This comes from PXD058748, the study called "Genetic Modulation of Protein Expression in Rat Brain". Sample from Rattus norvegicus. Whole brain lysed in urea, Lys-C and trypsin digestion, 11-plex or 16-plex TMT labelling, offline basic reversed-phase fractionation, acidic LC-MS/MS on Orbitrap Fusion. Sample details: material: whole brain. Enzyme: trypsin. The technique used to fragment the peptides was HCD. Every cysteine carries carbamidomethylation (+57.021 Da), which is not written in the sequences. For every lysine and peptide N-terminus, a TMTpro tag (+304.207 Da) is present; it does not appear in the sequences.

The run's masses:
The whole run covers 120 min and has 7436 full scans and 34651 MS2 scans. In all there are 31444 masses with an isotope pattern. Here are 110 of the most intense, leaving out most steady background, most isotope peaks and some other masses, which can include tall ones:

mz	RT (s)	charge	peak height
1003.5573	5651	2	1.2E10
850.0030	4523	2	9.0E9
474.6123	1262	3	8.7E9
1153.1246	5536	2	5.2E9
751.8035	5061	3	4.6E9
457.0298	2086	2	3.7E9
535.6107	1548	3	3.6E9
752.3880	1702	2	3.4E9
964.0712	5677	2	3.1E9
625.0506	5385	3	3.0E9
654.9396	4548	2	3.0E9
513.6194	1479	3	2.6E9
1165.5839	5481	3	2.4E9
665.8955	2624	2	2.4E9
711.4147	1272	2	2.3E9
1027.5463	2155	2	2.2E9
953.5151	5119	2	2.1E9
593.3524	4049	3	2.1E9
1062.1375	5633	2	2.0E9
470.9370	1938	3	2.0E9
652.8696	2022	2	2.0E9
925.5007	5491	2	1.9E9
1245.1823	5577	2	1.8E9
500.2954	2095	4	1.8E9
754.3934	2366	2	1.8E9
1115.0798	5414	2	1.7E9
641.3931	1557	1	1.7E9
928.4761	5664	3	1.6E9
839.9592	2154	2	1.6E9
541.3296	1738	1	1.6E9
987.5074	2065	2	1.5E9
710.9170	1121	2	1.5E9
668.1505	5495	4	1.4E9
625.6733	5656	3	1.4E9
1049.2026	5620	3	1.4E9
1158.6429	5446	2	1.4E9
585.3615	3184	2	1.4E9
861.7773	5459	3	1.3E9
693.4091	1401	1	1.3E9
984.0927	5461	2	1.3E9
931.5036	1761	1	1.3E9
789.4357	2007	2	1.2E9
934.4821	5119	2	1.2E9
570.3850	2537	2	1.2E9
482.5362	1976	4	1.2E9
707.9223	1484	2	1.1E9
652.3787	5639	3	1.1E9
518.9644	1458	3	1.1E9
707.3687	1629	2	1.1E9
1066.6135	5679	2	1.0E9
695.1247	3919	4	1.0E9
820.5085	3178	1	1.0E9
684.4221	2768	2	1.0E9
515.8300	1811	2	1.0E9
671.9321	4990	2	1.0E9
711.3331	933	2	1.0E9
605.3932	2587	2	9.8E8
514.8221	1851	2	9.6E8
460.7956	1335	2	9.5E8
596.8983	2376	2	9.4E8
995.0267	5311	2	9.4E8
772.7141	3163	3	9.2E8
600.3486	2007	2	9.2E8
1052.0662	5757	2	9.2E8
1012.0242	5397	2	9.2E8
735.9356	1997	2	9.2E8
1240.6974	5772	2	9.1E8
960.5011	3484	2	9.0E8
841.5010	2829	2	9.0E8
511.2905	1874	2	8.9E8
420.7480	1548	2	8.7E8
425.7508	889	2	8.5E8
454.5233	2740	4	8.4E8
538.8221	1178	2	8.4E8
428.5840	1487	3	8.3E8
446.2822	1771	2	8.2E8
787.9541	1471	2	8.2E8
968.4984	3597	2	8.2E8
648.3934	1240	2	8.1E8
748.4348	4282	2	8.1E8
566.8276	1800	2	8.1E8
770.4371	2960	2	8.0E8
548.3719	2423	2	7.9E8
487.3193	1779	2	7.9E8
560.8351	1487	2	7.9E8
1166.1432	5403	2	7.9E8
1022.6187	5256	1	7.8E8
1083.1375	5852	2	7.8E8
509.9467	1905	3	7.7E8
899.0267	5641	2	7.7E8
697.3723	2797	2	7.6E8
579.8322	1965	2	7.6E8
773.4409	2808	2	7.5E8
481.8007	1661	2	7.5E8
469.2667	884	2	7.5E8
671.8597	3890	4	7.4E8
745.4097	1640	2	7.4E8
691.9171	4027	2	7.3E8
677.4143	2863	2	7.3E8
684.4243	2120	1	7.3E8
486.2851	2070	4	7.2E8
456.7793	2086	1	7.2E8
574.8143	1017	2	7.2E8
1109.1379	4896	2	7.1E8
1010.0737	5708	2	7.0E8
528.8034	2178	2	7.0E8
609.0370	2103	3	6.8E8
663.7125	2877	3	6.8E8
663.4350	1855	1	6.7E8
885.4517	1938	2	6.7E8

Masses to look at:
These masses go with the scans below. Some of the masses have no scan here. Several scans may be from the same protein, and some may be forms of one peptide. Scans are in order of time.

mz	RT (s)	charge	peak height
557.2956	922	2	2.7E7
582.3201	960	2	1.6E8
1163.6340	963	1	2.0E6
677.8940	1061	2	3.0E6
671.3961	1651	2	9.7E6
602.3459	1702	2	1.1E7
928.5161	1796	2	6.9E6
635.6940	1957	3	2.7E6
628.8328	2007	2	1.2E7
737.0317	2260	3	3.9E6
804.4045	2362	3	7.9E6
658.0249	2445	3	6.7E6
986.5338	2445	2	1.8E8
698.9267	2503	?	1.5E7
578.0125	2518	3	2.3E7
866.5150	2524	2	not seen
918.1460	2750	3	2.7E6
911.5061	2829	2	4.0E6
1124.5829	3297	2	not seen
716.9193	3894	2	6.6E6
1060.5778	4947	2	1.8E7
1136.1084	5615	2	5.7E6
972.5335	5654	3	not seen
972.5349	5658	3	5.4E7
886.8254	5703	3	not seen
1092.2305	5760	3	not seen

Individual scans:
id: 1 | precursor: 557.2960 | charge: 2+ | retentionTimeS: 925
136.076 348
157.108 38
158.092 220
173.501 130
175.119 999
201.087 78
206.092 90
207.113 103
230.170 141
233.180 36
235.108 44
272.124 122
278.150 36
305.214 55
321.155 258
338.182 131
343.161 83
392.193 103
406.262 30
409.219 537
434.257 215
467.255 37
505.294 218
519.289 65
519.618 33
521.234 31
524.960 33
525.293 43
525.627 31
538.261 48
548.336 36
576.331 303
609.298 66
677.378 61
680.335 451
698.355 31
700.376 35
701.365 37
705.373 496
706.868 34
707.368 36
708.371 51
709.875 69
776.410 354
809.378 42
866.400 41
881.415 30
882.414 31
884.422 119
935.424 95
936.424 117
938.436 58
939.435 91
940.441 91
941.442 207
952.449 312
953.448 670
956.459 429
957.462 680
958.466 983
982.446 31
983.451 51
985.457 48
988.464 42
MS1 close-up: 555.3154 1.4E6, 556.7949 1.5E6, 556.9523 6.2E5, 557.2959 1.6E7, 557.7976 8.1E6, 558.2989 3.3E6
Proposed peptides: {"EAAEAYR": "almost certain"}
Peaks accounted for: 175.119 [y1+], 338.182 [y2+], 409.219 [y3+], 538.261 [y4+], 609.298 [y5+], 680.335 [y6+], 434.257 [b1+], 505.294 [b2+], 576.331 [b3+], 705.373 [b4+], 776.410 [b5+], 157.108 [y1-H2O+], 158.092 [y1-NH3+], 321.155 [y2-NH3+], 392.193 [y3-NH3+], 521.234 [y4-NH3+], 406.262 [a1+], 548.336 [a3+], 677.378 [a4+], 201.087 [int(AE)], 207.113 [int(AY-CO)], 235.108 [int(AY)], 272.124 [int(AAE)], 343.161 [int(AAEA)], 136.076 [immonium Y], 305.214 [whole tag]

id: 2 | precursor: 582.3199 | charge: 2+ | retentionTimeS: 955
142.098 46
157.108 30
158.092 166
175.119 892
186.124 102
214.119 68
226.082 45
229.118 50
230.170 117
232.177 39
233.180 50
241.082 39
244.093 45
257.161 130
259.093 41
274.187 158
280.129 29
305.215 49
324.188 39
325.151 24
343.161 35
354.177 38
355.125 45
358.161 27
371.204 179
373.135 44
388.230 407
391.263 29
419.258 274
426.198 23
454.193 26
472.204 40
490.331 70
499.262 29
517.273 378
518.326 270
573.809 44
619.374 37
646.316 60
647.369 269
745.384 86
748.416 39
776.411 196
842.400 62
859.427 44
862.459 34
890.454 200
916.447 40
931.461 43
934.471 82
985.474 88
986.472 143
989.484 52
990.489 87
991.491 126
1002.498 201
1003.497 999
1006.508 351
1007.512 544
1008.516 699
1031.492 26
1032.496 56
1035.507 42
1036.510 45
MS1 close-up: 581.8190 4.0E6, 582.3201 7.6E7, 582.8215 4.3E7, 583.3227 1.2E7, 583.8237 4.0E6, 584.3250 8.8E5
Proposed peptides: {"NVEENVR": "almost certain"}
Peaks accounted for: 175.119 [y1+], 274.187 [y2+], 388.230 [y3+], 517.273 [y4+], 646.316 [y5+], 745.384 [y6+], 419.258 [b1+], 518.326 [b2+], 647.369 [b3+], 776.411 [b4+], 890.454 [b5+], 157.108 [y1-H2O+], 158.092 [y1-NH3+], 257.161 [y2-NH3+], 371.204 [y3-NH3+], 499.262 [y4-H2O+], 391.263 [a1+], 490.331 [a2+], 619.374 [a3+], 748.416 [a4+], 862.459 [a5+], 573.809 [p-NH3++], 186.124 [int(NV-CO)], 214.119 [int(NV)], 226.082 [int(EN-H2O)], 229.118 [int(VE)], 241.082 [int(EE-H2O)], 244.093 [int(EN)], 259.093 [int(EE)], 325.151 [int(ENV-H2O)], 343.161 [int(ENV)], 355.125 [int(EEN-H2O)], 358.161 [int(VEE)], 373.135 [int(EEN)], 472.204 [int(VEEN)], 305.215 [whole tag]

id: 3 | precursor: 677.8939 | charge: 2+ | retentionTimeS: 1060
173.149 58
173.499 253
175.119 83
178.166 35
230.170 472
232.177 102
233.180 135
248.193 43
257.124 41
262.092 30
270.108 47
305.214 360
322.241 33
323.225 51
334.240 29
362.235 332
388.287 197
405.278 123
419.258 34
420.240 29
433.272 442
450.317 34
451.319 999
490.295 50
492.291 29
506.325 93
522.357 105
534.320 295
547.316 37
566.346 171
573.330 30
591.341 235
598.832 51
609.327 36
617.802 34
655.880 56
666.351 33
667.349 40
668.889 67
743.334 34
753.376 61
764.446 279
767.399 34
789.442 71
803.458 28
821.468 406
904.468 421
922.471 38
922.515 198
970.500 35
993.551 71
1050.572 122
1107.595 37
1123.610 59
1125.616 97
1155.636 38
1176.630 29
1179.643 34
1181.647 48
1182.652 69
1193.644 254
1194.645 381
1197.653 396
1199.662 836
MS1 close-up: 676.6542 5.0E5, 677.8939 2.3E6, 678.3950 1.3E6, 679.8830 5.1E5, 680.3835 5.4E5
Proposed peptides: {"GATGPTDK": "almost certain"}
Peaks accounted for: 451.319 [y1+], 566.346 [y2+], 764.446 [y4+], 821.468 [y5+], 922.515 [y6+], 993.551 [y7+], 362.235 [b1+], 433.272 [b2+], 534.320 [b3+], 591.341 [b4+], 789.442 [b6+], 904.468 [b7+], 803.458 [y5-H2O+], 573.330 [b4-H2O+], 334.240 [a1+], 405.278 [a2+], 506.325 [a3+], 668.889 [p-H2O++], 305.214 [whole tag]

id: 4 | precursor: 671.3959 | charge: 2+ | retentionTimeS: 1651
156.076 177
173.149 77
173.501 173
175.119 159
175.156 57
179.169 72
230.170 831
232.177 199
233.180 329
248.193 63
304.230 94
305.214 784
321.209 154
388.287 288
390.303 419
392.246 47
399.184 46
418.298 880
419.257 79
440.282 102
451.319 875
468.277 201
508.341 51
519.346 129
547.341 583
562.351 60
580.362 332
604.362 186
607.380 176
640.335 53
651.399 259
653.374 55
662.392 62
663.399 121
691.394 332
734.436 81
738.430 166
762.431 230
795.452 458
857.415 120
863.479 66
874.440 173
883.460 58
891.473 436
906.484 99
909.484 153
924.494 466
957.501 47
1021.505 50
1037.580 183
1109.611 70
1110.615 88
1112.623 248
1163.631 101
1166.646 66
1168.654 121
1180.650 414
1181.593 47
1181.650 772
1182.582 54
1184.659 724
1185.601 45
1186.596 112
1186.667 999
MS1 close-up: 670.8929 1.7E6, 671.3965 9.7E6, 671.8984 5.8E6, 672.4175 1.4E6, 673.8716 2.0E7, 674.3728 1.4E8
Proposed peptides: {"LEGSAEK": "almost certain"}
Peaks accounted for: 451.319 [y1+], 580.362 [y2+], 651.399 [y3+], 738.430 [y4+], 795.452 [y5+], 924.494 [y6+], 418.298 [b1+], 547.341 [b2+], 604.362 [b3+], 691.394 [b4+], 762.431 [b5+], 891.473 [b6+], 562.351 [y2-H2O+], 906.484 [y6-H2O+], 390.303 [a1+], 519.346 [a2+], 663.399 [a4+], 734.436 [a5+], 863.479 [a6+], 662.392 [p-H2O++], 305.214 [whole tag]

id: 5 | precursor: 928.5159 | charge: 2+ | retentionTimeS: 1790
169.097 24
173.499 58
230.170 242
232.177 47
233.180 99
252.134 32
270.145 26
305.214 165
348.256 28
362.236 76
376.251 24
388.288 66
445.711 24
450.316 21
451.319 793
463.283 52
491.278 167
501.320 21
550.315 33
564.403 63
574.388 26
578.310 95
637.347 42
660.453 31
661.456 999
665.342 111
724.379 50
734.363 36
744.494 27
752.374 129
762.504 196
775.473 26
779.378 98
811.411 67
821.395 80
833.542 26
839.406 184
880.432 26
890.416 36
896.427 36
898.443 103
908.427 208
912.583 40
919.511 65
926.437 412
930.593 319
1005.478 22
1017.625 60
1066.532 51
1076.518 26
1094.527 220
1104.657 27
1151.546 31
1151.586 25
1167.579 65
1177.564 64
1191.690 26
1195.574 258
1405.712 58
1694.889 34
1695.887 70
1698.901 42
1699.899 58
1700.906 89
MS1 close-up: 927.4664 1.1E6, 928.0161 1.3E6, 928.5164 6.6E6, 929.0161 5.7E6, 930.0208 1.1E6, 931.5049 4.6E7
Proposed peptides: {"GESSSSSPATPIK": "almost certain"}
Peaks accounted for: 451.319 [y1+], 564.403 [y2+], 661.456 [y3+], 762.504 [y4+], 833.542 [y5+], 930.593 [y6+], 1017.625 [y7+], 1104.657 [y8+], 1191.690 [y9+], 362.236 [b1+], 491.278 [b2+], 578.310 [b3+], 665.342 [b4+], 752.374 [b5+], 839.406 [b6+], 926.437 [b7+], 1094.527 [b9+], 1195.574 [b10+], 1405.712 [b12+], 744.494 [y4-H2O+], 912.583 [y6-H2O+], 734.363 [b5-H2O+], 821.395 [b6-H2O+], 908.427 [b7-H2O+], 1005.478 [b8-H2O+], 1076.518 [b9-H2O+], 1177.564 [b10-H2O+], 463.283 [a2+], 550.315 [a3+], 637.347 [a4+], 724.379 [a5+], 811.411 [a6+], 898.443 [a7+], 1066.532 [a9+], 1167.579 [a10+], 919.511 [p-H2O++], 169.097 [int(PA)], 252.134 [int(PAT-H2O)], 270.145 [int(PAT)], 305.214 [whole tag]

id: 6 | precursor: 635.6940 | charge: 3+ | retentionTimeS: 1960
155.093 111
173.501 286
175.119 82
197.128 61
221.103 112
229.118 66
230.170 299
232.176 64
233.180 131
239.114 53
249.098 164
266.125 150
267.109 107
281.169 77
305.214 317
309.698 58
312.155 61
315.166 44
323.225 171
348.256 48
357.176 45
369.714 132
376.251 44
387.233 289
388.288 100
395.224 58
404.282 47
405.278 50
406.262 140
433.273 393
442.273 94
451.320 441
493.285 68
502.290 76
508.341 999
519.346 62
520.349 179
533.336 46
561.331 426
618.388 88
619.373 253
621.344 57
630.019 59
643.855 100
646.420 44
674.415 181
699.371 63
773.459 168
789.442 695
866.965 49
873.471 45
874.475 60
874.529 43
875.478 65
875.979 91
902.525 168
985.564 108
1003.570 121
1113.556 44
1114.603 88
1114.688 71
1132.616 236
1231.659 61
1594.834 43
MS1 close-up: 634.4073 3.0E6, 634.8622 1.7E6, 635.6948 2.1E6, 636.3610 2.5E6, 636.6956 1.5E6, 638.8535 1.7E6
Proposed peptides: {"QQLDLTEHQGK": "almost certain"}
Peaks accounted for: 451.320 [y1+], 508.341 [y2+], 773.459 [y4+], 387.233 [y4++], 1231.659 [y8+], 433.273 [b1+], 561.331 [b2+], 674.415 [b3+], 789.442 [b4+], 902.525 [b5+], 1003.570 [b6+], 1132.616 [b7+], 699.371 [b9++], 618.388 [y3-H2O+], 619.373 [y3-NH3+], 985.564 [b6-H2O+], 1114.603 [b7-H2O+], 405.278 [a1+], 533.336 [a2+], 646.420 [a3+], 874.529 [a5+], 630.019 [p-NH3+++], 229.118 [int(LD)], 239.114 [int(EH-CO)], 249.098 [int(EH-H2O)], 266.125 [int(HQ)], 267.109 [int(EH)], 357.176 [int(QLD)], 305.214 [whole tag]

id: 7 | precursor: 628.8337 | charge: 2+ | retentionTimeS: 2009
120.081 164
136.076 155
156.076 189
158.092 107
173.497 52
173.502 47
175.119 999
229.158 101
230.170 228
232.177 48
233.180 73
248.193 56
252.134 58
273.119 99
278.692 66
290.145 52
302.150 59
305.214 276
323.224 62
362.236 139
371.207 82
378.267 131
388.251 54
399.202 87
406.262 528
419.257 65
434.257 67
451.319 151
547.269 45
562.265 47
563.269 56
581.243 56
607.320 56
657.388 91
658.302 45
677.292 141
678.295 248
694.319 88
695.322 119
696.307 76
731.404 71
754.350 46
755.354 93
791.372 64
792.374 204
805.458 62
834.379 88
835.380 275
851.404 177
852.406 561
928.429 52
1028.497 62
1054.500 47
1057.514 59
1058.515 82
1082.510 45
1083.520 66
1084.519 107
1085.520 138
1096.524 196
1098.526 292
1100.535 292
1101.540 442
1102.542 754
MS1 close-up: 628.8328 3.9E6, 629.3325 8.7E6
Proposed peptides: {"TPPGFYDR": "almost certain"}
Peaks accounted for: 175.119 [y1+], 290.145 [y2+], 754.350 [y6+], 851.404 [y7+], 406.262 [b1+], 657.388 [b4+], 158.092 [y1-NH3+], 273.119 [y2-NH3+], 834.379 [y7-NH3+], 378.267 [a1+], 252.134 [int(PPG)], 302.150 [int(PGF)], 399.202 [int(PPGF)], 562.265 [int(PPGFY)], 677.292 [int(PPGFYD)], 120.081 [immonium F], 136.076 [immonium Y], 305.214 [whole tag]

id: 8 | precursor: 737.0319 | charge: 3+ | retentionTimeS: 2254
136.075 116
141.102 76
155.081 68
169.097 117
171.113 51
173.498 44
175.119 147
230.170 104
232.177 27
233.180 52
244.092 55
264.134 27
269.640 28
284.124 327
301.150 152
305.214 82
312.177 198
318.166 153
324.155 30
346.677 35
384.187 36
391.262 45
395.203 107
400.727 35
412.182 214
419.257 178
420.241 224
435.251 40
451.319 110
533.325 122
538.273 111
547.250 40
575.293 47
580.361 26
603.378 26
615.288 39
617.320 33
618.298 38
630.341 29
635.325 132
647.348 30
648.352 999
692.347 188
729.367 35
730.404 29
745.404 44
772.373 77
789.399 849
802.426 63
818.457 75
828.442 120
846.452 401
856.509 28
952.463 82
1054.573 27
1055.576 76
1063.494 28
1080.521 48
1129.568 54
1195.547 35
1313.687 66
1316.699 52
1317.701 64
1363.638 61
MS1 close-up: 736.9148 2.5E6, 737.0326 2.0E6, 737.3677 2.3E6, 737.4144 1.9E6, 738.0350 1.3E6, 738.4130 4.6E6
Proposed peptides: {"DLDPTPADQYPGPPEHR": "almost certain"}
Peaks accounted for: 175.119 [y1+], 312.177 [y2+], 538.273 [y4+], 269.640 [y4++], 635.325 [y5+], 318.166 [y5++], 692.347 [y6+], 346.677 [y6++], 789.399 [y7+], 395.203 [y7++], 952.463 [y8+], 1080.521 [y9+], 1195.547 [y10+], 1363.638 [y12+], 420.241 [b1+], 533.325 [b2+], 648.352 [b3+], 745.404 [b4+], 846.452 [b5+], 1129.568 [b8+], 617.320 [y5-H2O+], 618.298 [y5-NH3+], 772.373 [y7-NH3+], 1063.494 [y9-NH3+], 630.341 [b3-H2O+], 828.442 [b5-H2O+], 818.457 [a5+], 141.102 [int(PA-CO)], 155.081 [int(PG)], 169.097 [int(PA)], 244.092 [int(DQ)], 284.124 [int(PAD)], 324.155 [int(PPE)], 412.182 [int(PADQ)], 615.288 [int(PGPPEH)], 136.075 [immonium Y], 305.214 [whole tag]

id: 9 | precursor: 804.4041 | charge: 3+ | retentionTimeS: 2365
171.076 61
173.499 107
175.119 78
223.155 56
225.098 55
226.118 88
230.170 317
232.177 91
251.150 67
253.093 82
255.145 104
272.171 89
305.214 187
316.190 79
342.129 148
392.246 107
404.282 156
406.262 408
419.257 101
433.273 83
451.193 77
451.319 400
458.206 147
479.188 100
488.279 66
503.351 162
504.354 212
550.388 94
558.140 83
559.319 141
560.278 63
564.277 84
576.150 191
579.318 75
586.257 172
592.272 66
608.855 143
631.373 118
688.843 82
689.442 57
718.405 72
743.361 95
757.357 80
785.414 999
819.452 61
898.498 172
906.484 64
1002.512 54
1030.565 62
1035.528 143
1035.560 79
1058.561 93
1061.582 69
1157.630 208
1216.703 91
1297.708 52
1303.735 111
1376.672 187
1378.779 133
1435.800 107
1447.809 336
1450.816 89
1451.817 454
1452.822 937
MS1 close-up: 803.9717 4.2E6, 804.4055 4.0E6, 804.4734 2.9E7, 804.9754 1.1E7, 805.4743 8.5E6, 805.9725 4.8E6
Proposed peptides: {"TPQSTSEPEDHLPESSLPR": "almost certain"}
Peaks accounted for: 175.119 [y1+], 272.171 [y2+], 559.319 [y5+], 785.414 [y7+], 898.498 [y8+], 1035.560 [y9+], 688.843 [y12++], 406.262 [b1+], 631.373 [b3+], 718.405 [b4+], 819.452 [b5+], 906.484 [b6+], 1035.528 [b7+], 757.357 [b11++], 255.145 [y2-NH3+], 342.129 [int(PED)], 479.188 [int(PEDH)], 592.272 [int(PEDHL)], 305.214 [whole tag]

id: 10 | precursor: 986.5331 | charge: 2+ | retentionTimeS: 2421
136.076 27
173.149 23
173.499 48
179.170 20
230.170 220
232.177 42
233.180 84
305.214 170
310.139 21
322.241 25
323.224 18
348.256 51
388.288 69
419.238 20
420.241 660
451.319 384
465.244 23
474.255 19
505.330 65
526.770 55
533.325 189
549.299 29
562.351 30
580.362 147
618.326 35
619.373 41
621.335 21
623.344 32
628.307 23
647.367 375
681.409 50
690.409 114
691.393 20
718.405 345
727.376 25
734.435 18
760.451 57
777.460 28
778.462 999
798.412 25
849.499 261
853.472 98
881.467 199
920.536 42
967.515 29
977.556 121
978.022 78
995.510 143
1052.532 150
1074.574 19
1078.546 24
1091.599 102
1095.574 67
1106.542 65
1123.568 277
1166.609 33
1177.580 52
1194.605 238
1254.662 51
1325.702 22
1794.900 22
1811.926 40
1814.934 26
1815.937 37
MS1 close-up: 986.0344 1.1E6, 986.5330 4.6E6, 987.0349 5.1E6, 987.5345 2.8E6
Proposed peptides: {"DINAYNGAAPTEK": "almost certain"}
Peaks accounted for: 451.319 [y1+], 580.362 [y2+], 681.409 [y3+], 778.462 [y4+], 849.499 [y5+], 920.536 [y6+], 977.556 [y7+], 1091.599 [y8+], 1254.662 [y9+], 1325.702 [y10+], 420.241 [b1+], 533.325 [b2+], 647.367 [b3+], 718.405 [b4+], 881.467 [b5+], 995.510 [b6+], 1052.532 [b7+], 1123.568 [b8+], 1194.605 [b9+], 562.351 [y2-H2O+], 760.451 [y4-H2O+], 1074.574 [y8-NH3+], 1106.542 [b8-NH3+], 1177.580 [b9-NH3+], 505.330 [a2+], 619.373 [a3+], 690.409 [a4+], 853.472 [a5+], 967.515 [a6+], 1095.574 [a8+], 1166.609 [a9+], 978.022 [p-NH3++], 136.076 [immonium Y], 305.214 [whole tag]

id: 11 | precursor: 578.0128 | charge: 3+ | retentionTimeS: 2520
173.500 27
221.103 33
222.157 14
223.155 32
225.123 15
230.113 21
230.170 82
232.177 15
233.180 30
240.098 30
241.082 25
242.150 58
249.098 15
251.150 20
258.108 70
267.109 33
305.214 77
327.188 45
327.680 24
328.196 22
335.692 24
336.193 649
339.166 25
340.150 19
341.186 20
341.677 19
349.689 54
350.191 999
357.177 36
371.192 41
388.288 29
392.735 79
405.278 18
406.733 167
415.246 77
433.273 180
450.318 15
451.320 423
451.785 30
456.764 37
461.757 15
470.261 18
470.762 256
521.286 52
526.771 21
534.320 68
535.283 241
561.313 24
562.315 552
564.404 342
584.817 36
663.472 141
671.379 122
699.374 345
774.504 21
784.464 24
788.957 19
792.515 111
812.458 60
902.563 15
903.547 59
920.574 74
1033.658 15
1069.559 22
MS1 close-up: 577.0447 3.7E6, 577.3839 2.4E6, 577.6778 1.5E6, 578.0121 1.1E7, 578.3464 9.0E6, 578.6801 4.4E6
Proposed peptides: {"QEHIQEVLK": "almost certain"}
Peaks accounted for: 451.320 [y1+], 564.404 [y2+], 663.472 [y3+], 792.515 [y4+], 920.574 [y5+], 1033.658 [y6+], 433.273 [b1+], 562.315 [b2+], 699.374 [b3+], 350.191 [b3++], 812.458 [b4+], 406.733 [b4++], 470.762 [b5++], 1069.559 [b6+], 535.283 [b6++], 584.817 [b7++], 774.504 [y4-H2O+], 902.563 [y5-H2O+], 903.547 [y5-NH3+], 451.785 [y5-H2O++], 341.186 [b3-H2O++], 341.677 [b3-NH3++], 461.757 [b5-H2O++], 526.771 [b6-NH3++], 405.278 [a1+], 534.320 [a2+], 671.379 [a3+], 784.464 [a4+], 223.155 [int(HI-CO)], 230.113 [int(QE-CO)], 240.098 [int(QE-H2O)], 242.150 [int(IQ)], 249.098 [int(EH-H2O)], 251.150 [int(HI)], 258.108 [int(QE)], 267.109 [int(EH)], 339.166 [int(QEV-H2O)], 357.177 [int(QEV)], 371.192 [int(IQE)], 470.261 [int(IQEV)], 305.214 [whole tag]

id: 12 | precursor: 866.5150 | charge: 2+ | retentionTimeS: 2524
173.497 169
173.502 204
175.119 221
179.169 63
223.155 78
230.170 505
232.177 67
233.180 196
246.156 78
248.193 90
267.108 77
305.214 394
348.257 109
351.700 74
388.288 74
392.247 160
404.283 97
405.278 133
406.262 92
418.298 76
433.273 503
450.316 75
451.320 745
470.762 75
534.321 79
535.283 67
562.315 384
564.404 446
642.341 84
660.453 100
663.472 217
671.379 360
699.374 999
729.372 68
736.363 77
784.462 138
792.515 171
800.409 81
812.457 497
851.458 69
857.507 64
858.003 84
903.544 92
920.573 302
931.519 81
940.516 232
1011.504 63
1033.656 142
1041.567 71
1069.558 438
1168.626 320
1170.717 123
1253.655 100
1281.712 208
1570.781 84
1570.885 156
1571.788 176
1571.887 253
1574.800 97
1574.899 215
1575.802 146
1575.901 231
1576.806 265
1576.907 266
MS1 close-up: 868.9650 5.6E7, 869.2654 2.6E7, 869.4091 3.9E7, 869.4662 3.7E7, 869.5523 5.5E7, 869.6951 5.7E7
The same neutral mass as scan 11, in a different charge state and at about the same time. Shared peaks include that scan's b6+, b6++, y1+, y2+, y3+, y4+, y5+ and y6+.
Proposed peptides: {"QEHIQEVLK": "almost certain"}
Peaks accounted for: 451.320 [y1+], 564.404 [y2+], 663.472 [y3+], 792.515 [y4+], 920.573 [y5+], 1033.656 [y6+], 1170.717 [y7+], 433.273 [b1+], 562.315 [b2+], 699.374 [b3+], 812.457 [b4+], 940.516 [b5+], 470.762 [b5++], 1069.558 [b6+], 535.283 [b6++], 1168.626 [b7+], 1281.712 [b8+], 903.544 [y5-NH3+], 405.278 [a1+], 534.321 [a2+], 671.379 [a3+], 784.462 [a4+], 1041.567 [a6+], 857.507 [p-H2O++], 858.003 [p-NH3++], 267.108 [int(EH)], 305.214 [whole tag]

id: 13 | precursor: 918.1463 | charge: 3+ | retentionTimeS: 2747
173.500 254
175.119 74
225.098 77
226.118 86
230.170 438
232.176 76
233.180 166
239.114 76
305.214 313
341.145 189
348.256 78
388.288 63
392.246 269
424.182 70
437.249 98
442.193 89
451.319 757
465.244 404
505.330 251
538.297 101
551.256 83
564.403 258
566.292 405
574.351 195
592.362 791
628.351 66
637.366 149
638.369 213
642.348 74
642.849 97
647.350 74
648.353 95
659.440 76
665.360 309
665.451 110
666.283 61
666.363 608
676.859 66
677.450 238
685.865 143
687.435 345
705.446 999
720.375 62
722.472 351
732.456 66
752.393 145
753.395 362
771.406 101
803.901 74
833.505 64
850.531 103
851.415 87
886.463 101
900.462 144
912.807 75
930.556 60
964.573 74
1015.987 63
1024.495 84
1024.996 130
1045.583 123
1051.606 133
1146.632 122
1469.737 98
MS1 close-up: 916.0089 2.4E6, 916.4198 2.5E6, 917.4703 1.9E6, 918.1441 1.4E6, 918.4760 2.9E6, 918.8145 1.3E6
Proposed peptides: {"SISIPQDTHSSEDSNQGTIK": "almost certain"}
Peaks accounted for: 451.319 [y1+], 564.403 [y2+], 665.451 [y3+], 722.472 [y4+], 850.531 [y5+], 964.573 [y6+], 1051.606 [y7+], 1469.737 [y11+], 803.901 [y12++], 1024.495 [y16++], 392.246 [b1+], 505.330 [b2+], 592.362 [b3+], 705.446 [b4+], 930.556 [b6+], 1045.583 [b7+], 1146.632 [b8+], 642.348 [b9++], 685.865 [b10++], 851.415 [b13++], 1015.987 [b16++], 833.505 [y5-NH3+], 574.351 [b3-H2O+], 687.435 [b4-H2O+], 676.859 [b10-H2O++], 720.375 [b11-H2O++], 677.450 [a4+], 225.098 [int(HS)], 226.118 [int(PQ)], 239.114 [int(TH)], 341.145 [int(PQD)], 442.193 [int(PQDT)], 666.283 [int(PQDTHS)], 305.214 [whole tag], 642.849 [b9++ M+1], 1024.996 [y16++ M+1]

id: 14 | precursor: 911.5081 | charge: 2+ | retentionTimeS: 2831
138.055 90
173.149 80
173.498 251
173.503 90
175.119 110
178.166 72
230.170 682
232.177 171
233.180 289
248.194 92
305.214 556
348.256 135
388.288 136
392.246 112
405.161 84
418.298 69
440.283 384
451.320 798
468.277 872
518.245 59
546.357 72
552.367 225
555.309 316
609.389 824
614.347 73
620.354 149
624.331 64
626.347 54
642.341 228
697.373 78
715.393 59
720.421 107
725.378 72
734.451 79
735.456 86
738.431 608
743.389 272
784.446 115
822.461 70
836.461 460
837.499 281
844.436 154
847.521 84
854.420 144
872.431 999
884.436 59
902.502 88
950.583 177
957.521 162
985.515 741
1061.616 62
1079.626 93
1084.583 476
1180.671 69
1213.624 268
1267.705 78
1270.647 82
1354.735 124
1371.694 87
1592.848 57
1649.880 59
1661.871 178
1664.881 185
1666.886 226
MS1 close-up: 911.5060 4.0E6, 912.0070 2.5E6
Proposed peptides: {"YSSTEIVEGTK": "almost certain"}
Peaks accounted for: 451.320 [y1+], 552.367 [y2+], 609.389 [y3+], 738.431 [y4+], 837.499 [y5+], 950.583 [y6+], 1079.626 [y7+], 1180.671 [y8+], 1267.705 [y9+], 1354.735 [y10+], 468.277 [b1+], 555.309 [b2+], 642.341 [b3+], 743.389 [b4+], 872.431 [b5+], 985.515 [b6+], 1084.583 [b7+], 1213.624 [b8+], 1270.647 [b9+], 1371.694 [b10+], 720.421 [y4-H2O+], 1061.616 [y7-H2O+], 624.331 [b3-H2O+], 725.378 [b4-H2O+], 854.420 [b5-H2O+], 440.283 [a1+], 614.347 [a3+], 715.393 [a4+], 844.436 [a5+], 957.521 [a6+], 902.502 [p-H2O++], 405.161 [int(SSTE)], 305.214 [whole tag]

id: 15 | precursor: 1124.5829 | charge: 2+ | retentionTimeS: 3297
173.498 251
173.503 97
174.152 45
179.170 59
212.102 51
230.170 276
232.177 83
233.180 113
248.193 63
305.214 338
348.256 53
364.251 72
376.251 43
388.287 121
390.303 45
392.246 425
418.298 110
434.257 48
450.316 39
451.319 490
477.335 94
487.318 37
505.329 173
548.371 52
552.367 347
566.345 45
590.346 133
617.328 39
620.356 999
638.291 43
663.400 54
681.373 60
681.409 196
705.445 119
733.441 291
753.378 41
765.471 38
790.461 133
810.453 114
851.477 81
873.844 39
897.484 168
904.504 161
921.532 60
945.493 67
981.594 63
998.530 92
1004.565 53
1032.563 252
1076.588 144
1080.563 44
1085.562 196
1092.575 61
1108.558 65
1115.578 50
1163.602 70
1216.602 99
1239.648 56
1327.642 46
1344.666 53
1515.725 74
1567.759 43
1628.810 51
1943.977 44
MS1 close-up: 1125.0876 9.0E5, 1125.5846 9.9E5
Proposed peptides: {"SLDIGNQMSTSEETK": "almost certain"}
Peaks accounted for: 451.319 [y1+], 552.367 [y2+], 681.409 [y3+], 810.453 [y4+], 897.484 [y5+], 998.530 [y6+], 1085.562 [y7+], 1216.602 [y8+], 1344.666 [y9+], 1515.725 [y11+], 1628.810 [y12+], 392.246 [b1+], 505.329 [b2+], 620.356 [b3+], 733.441 [b4+], 790.461 [b5+], 904.504 [b6+], 1032.563 [b7+], 1163.602 [b8+], 1567.759 [b12+], 663.400 [y3-H2O+], 1327.642 [y9-NH3+], 487.318 [b2-H2O+], 364.251 [a1+], 477.335 [a2+], 705.445 [a4+], 1004.565 [a7+], 1115.578 [p-H2O++], 305.214 [whole tag]

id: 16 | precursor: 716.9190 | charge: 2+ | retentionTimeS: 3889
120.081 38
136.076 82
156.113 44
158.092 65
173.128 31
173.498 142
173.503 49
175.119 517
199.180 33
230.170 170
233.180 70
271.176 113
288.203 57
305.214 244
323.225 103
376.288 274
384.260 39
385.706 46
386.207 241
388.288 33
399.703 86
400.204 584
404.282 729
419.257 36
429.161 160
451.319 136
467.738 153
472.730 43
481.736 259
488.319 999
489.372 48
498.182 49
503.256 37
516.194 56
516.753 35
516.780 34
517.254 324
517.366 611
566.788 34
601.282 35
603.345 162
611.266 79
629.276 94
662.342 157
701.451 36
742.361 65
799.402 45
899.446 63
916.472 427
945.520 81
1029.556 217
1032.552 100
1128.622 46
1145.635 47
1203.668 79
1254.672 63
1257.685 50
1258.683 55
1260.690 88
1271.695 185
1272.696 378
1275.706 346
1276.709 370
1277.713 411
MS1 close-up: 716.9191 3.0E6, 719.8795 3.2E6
Proposed peptides: {"VIPSEDSLIR": "almost certain"}
Peaks accounted for: 175.119 [y1+], 288.203 [y2+], 488.319 [y4+], 603.345 [y5+], 916.472 [y8+], 1029.556 [y9+], 404.282 [b1+], 517.366 [b2+], 701.451 [b4+], 945.520 [b6+], 1032.552 [b7+], 1145.635 [b8+], 158.092 [y1-NH3+], 271.176 [y2-NH3+], 384.260 [y3-NH3+], 899.446 [y8-NH3+], 376.288 [a1+], 489.372 [a2+], 429.161 [int(PSED)], 516.194 [int(PSEDS)], 629.276 [int(PSEDSL)], 305.214 [whole tag]

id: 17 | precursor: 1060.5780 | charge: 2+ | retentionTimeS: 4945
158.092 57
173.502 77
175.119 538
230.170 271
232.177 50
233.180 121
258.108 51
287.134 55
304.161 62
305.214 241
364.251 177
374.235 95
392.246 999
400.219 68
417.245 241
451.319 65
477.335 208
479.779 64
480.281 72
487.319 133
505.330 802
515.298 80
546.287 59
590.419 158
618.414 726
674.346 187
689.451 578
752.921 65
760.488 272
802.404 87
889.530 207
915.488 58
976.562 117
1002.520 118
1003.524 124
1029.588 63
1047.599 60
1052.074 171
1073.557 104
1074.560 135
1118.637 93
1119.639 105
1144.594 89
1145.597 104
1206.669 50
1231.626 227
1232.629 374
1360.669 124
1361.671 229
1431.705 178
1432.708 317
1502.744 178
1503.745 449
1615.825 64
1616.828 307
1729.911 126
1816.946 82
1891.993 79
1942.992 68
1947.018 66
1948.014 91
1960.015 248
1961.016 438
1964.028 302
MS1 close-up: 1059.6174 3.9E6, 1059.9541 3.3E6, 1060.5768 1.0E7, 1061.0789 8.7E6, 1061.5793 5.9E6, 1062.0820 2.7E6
Proposed peptides: {"SLLAAESAASLQGAELER": "almost certain"}
Peaks accounted for: 175.119 [y1+], 304.161 [y2+], 417.245 [y3+], 546.287 [y4+], 674.346 [y6+], 802.404 [y7+], 915.488 [y8+], 1002.520 [y9+], 1073.557 [y10+], 1144.594 [y11+], 1231.626 [y12+], 1360.669 [y13+], 1431.705 [y14+], 1502.744 [y15+], 1615.825 [y16+], 392.246 [b1+], 505.330 [b2+], 618.414 [b3+], 689.451 [b4+], 760.488 [b5+], 889.530 [b6+], 976.562 [b7+], 1047.599 [b8+], 1118.637 [b9+], 158.092 [y1-NH3+], 287.134 [y2-NH3+], 400.219 [y3-NH3+], 487.319 [b2-H2O+], 1029.588 [b8-H2O+], 364.251 [a1+], 477.335 [a2+], 590.419 [a3+], 1052.074 [p-NH3++], 258.108 [int(GAE)], 305.214 [whole tag], 1003.524 [y9+ M+1], 1074.560 [y10+ M+1], 1119.639 [b9+ M+1], 1145.597 [y11+ M+1]

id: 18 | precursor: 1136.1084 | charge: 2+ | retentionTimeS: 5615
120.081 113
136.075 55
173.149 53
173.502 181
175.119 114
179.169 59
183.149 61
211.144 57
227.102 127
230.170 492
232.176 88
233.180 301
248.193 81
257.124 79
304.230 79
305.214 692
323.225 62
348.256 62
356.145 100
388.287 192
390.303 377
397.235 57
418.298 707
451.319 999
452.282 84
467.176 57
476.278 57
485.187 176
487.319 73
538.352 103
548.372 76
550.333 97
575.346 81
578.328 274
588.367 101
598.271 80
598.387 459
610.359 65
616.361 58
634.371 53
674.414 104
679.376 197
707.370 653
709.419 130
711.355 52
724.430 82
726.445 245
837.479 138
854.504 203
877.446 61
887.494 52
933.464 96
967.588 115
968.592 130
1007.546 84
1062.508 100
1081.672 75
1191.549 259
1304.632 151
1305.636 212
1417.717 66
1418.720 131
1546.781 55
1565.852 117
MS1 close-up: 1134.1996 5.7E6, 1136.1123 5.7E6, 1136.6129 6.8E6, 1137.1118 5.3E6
Proposed peptides: {"LCEPEEELLQQFK": "almost certain"}
Peaks accounted for: 451.319 [y1+], 598.387 [y2+], 726.445 [y3+], 854.504 [y4+], 967.588 [y5+], 418.298 [b1+], 578.328 [b2+], 707.370 [b3+], 933.464 [b5+], 1062.508 [b6+], 1191.549 [b7+], 1304.632 [b8+], 1417.717 [b9+], 709.419 [y3-NH3+], 837.479 [y4-NH3+], 390.303 [a1+], 550.333 [a2+], 679.376 [a3+], 227.102 [int(EP)], 257.124 [int(QQ)], 356.145 [int(EPE)], 485.187 [int(EPEE)], 598.271 [int(PEEEL)], 711.355 [int(PEEELL)], 120.081 [immonium F], 305.214 [whole tag], 968.592 [y5+ M+1], 1305.636 [b8+ M+1]

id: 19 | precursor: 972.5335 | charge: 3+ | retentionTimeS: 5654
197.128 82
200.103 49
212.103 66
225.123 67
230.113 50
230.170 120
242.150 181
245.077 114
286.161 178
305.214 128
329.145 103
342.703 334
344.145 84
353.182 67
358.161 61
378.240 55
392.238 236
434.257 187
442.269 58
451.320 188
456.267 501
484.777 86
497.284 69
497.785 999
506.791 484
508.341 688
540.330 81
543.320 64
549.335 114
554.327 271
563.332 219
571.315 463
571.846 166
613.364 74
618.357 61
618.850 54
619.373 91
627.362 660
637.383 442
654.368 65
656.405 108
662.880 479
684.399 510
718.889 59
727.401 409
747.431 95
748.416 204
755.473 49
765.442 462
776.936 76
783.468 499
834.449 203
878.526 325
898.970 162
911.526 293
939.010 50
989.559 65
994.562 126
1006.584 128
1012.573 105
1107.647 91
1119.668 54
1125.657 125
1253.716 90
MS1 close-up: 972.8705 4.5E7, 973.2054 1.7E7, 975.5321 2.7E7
Proposed peptides: {"EHLVQTLQAEVDELQIQEGK": "almost certain"}
Peaks accounted for: 451.320 [y1+], 508.341 [y2+], 637.383 [y3+], 765.442 [y4+], 878.526 [y5+], 1006.584 [y6+], 1119.668 [y7+], 434.257 [b1+], 571.315 [b2+], 286.161 [b2++], 684.399 [b3+], 342.703 [b3++], 783.468 [b4+], 392.238 [b4++], 911.526 [b5+], 456.267 [b5++], 1012.573 [b6+], 506.791 [b6++], 1125.657 [b7+], 563.332 [b7++], 1253.716 [b8+], 627.362 [b8++], 662.880 [b9++], 727.401 [b10++], 776.936 [b11++], 834.449 [b12++], 898.970 [b13++], 619.373 [y3-H2O+], 747.431 [y4-H2O+], 748.416 [y4-NH3+], 989.559 [y6-NH3+], 994.562 [b6-H2O+], 497.785 [b6-H2O++], 1107.647 [b7-H2O+], 554.327 [b7-H2O++], 618.357 [b8-H2O++], 618.850 [b8-NH3++], 654.368 [b9-NH3++], 718.889 [b10-NH3++], 543.320 [a2+], 656.405 [a3+], 755.473 [a4+], 200.103 [int(QA)], 212.103 [int(QT-H2O)], 230.113 [int(QT)], 242.150 [int(LQ)], 245.077 [int(DE)], 329.145 [int(QAE)], 344.145 [int(EVD)], 358.161 [int(DEL)], 442.269 [int(LVQT)], 305.214 [whole tag]

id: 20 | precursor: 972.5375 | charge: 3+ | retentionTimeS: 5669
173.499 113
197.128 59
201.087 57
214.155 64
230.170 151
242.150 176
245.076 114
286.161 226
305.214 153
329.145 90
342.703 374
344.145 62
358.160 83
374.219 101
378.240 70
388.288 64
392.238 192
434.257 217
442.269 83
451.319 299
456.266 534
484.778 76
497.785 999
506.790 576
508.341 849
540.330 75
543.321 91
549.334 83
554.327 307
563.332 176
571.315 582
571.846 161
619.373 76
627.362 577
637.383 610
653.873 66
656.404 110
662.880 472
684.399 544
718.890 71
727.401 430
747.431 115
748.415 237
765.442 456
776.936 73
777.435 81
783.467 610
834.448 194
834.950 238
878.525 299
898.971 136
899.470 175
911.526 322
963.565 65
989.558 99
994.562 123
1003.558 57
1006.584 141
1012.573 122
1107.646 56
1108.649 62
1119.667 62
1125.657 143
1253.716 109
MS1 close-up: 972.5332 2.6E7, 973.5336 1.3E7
Same precursor as scan 19 and at about the same time. The peaks in common include scan 19's b13++, y1+, y2+, y3+, y4+, y5+, y6+ and y7+.
Proposed peptides: {"EHLVQTLQAEVDELQIQEGK": "almost certain"}
Peaks accounted for: 451.319 [y1+], 508.341 [y2+], 637.383 [y3+], 765.442 [y4+], 878.525 [y5+], 1006.584 [y6+], 1119.667 [y7+], 434.257 [b1+], 571.315 [b2+], 286.161 [b2++], 684.399 [b3+], 342.703 [b3++], 783.467 [b4+], 392.238 [b4++], 911.526 [b5+], 456.266 [b5++], 1012.573 [b6+], 506.790 [b6++], 1125.657 [b7+], 563.332 [b7++], 1253.716 [b8+], 627.362 [b8++], 662.880 [b9++], 727.401 [b10++], 776.936 [b11++], 834.448 [b12++], 898.971 [b13++], 619.373 [y3-H2O+], 747.431 [y4-H2O+], 748.415 [y4-NH3+], 374.219 [y4-H2O++], 989.558 [y6-NH3+], 994.562 [b6-H2O+], 497.785 [b6-H2O++], 1107.646 [b7-H2O+], 554.327 [b7-H2O++], 653.873 [b9-H2O++], 718.890 [b10-NH3++], 543.321 [a2+], 656.404 [a3+], 201.087 [int(AE)], 214.155 [int(LQ-CO)], 242.150 [int(LQ)], 245.076 [int(DE)], 329.145 [int(QAE)], 344.145 [int(EVD)], 358.160 [int(DEL)], 442.269 [int(LVQT)], 305.214 [whole tag], 777.435 [b11++ M+1], 834.950 [b12++ M+1], 899.470 [b13++ M+1], 1108.649 [b7-H2O+ M+1]

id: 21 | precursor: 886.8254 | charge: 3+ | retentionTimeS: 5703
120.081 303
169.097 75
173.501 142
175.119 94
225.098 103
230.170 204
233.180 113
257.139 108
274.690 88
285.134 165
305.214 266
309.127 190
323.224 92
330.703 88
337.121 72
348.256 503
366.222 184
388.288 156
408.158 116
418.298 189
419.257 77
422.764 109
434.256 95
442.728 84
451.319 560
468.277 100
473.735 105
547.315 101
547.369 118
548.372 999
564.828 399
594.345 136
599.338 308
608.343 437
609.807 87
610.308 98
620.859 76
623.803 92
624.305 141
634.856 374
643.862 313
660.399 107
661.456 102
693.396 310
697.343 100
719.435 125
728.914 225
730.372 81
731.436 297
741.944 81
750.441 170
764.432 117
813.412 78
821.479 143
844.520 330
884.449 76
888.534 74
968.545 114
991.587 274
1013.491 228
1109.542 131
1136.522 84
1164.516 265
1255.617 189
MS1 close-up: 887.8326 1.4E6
Proposed peptides: {"NQLALFHSAVAAYFAGNQK": "almost certain"}
Peaks accounted for: 451.319 [y1+], 750.441 [y4+], 821.479 [y5+], 968.545 [y6+], 419.257 [b1+], 547.315 [b2+], 660.399 [b3+], 731.436 [b4+], 844.520 [b5+], 991.587 [b6+], 564.828 [b7++], 608.343 [b8++], 643.862 [b9++], 693.396 [b10++], 728.914 [b11++], 764.432 [b12++], 599.338 [b8-H2O++], 634.856 [b9-H2O++], 225.098 [int(HS)], 257.139 [int(FH-CO)], 285.134 [int(FH)], 120.081 [immonium F], 305.214 [whole tag]

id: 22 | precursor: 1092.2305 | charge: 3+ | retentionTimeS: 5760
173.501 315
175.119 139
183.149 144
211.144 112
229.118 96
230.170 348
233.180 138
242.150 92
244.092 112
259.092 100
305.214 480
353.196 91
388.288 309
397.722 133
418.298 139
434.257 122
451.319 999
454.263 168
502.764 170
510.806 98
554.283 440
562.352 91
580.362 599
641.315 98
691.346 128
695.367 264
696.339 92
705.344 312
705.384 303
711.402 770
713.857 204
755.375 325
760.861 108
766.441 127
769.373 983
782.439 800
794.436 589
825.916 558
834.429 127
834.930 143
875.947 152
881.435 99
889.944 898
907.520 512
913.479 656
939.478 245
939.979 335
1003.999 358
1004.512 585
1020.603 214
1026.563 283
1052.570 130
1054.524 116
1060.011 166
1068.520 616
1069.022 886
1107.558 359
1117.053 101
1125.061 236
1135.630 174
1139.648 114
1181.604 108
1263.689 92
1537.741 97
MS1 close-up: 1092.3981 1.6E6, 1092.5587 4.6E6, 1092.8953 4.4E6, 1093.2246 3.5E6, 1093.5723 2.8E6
Proposed peptides: {"REDSLSDSSQQLQVEELLMAMEK": "almost certain"}
Peaks accounted for: 451.319 [y1+], 580.362 [y2+], 711.402 [y3+], 782.439 [y4+], 913.479 [y5+], 1026.563 [y6+], 1139.648 [y7+], 705.384 [b3+], 353.196 [b3++], 1107.558 [b7+], 554.283 [b7++], 641.315 [b9++], 705.344 [b10++], 1537.741 [b11+], 769.373 [b11++], 825.916 [b12++], 889.944 [b13++], 939.478 [b14++], 1003.999 [b15++], 1068.520 [b16++], 1125.061 [b17++], 1181.604 [b18++], 562.352 [y2-H2O+], 696.339 [b10-H2O++], 760.861 [b11-NH3++], 881.435 [b13-NH3++], 1060.011 [b16-NH3++], 229.118 [int(VE)], 242.150 [int(QL)], 259.092 [int(EE)], 305.214 [whole tag], 939.979 [b14++ M+1], 1069.022 [b16++ M+1]

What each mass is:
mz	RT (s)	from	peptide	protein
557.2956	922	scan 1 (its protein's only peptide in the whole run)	EAAEAYR	Naa15 (rests on one peptide)
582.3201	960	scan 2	NVEENVR	A1m
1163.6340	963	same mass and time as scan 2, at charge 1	NVEENVR	A1m
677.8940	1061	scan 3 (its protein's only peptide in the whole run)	GATGPTDK	Pick1 (rests on one peptide)
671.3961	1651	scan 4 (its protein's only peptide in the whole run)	LEGSAEK	H1f10 (rests on one peptide)
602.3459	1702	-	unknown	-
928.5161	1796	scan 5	GESSSSSPATPIK	Golga3
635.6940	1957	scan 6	QQLDLTEHQGK	Golga3
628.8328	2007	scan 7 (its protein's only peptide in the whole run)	TPPGFYDR	Phkb (rests on one peptide)
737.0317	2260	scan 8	DLDPTPADQYPGPPEHR	Shroom2
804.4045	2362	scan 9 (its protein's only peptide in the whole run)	TPQSTSEPEDHLPESSLPR	Bltp2 (rests on one peptide)
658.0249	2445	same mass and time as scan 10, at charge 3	DINAYNGAAPTEK	Prdx6
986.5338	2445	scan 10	DINAYNGAAPTEK	Prdx6
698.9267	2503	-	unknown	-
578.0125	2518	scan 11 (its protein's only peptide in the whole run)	QEHIQEVLK	Dock4 (rests on one peptide)
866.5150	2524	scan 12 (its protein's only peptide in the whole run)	QEHIQEVLK	Dock4 (rests on one peptide)
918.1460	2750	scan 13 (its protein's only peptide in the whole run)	SISIPQDTHSSEDSNQGTIK	Map4k3 (rests on one peptide)
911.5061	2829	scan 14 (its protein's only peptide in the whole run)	YSSTEIVEGTK	Inpp4b (rests on one peptide)
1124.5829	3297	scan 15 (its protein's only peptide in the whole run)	SLDIGNQMSTSEETK	Scyl2 (rests on one peptide)
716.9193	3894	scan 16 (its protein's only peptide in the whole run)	VIPSEDSLIR	Lpin2 (rests on one peptide)
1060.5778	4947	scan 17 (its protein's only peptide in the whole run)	SLLAAESAASLQGAELER	Slc2a13 (rests on one peptide)
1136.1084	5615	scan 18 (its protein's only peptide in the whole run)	LCEPEEELLQQFK	Lemd3 (rests on one peptide)
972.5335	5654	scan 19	EHLVQTLQAEVDELQIQEGK	Golga3
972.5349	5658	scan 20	EHLVQTLQAEVDELQIQEGK	Golga3
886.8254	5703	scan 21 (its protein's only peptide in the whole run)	NQLALFHSAVAAYFAGNQK	Arfip1 (rests on one peptide)
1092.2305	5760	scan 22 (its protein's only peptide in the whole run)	REDSLSDSSQQLQVEELLMAMEK	Erc1 (rests on one peptide)

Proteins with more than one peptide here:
- Scans 5, 6, 19 and 20: 3 peptides of Golgin A3 (Golga3, D3ZLD5). These scans cover residues 1223-1242, 1301-1311 and 1382-1394 of its 1487 residues.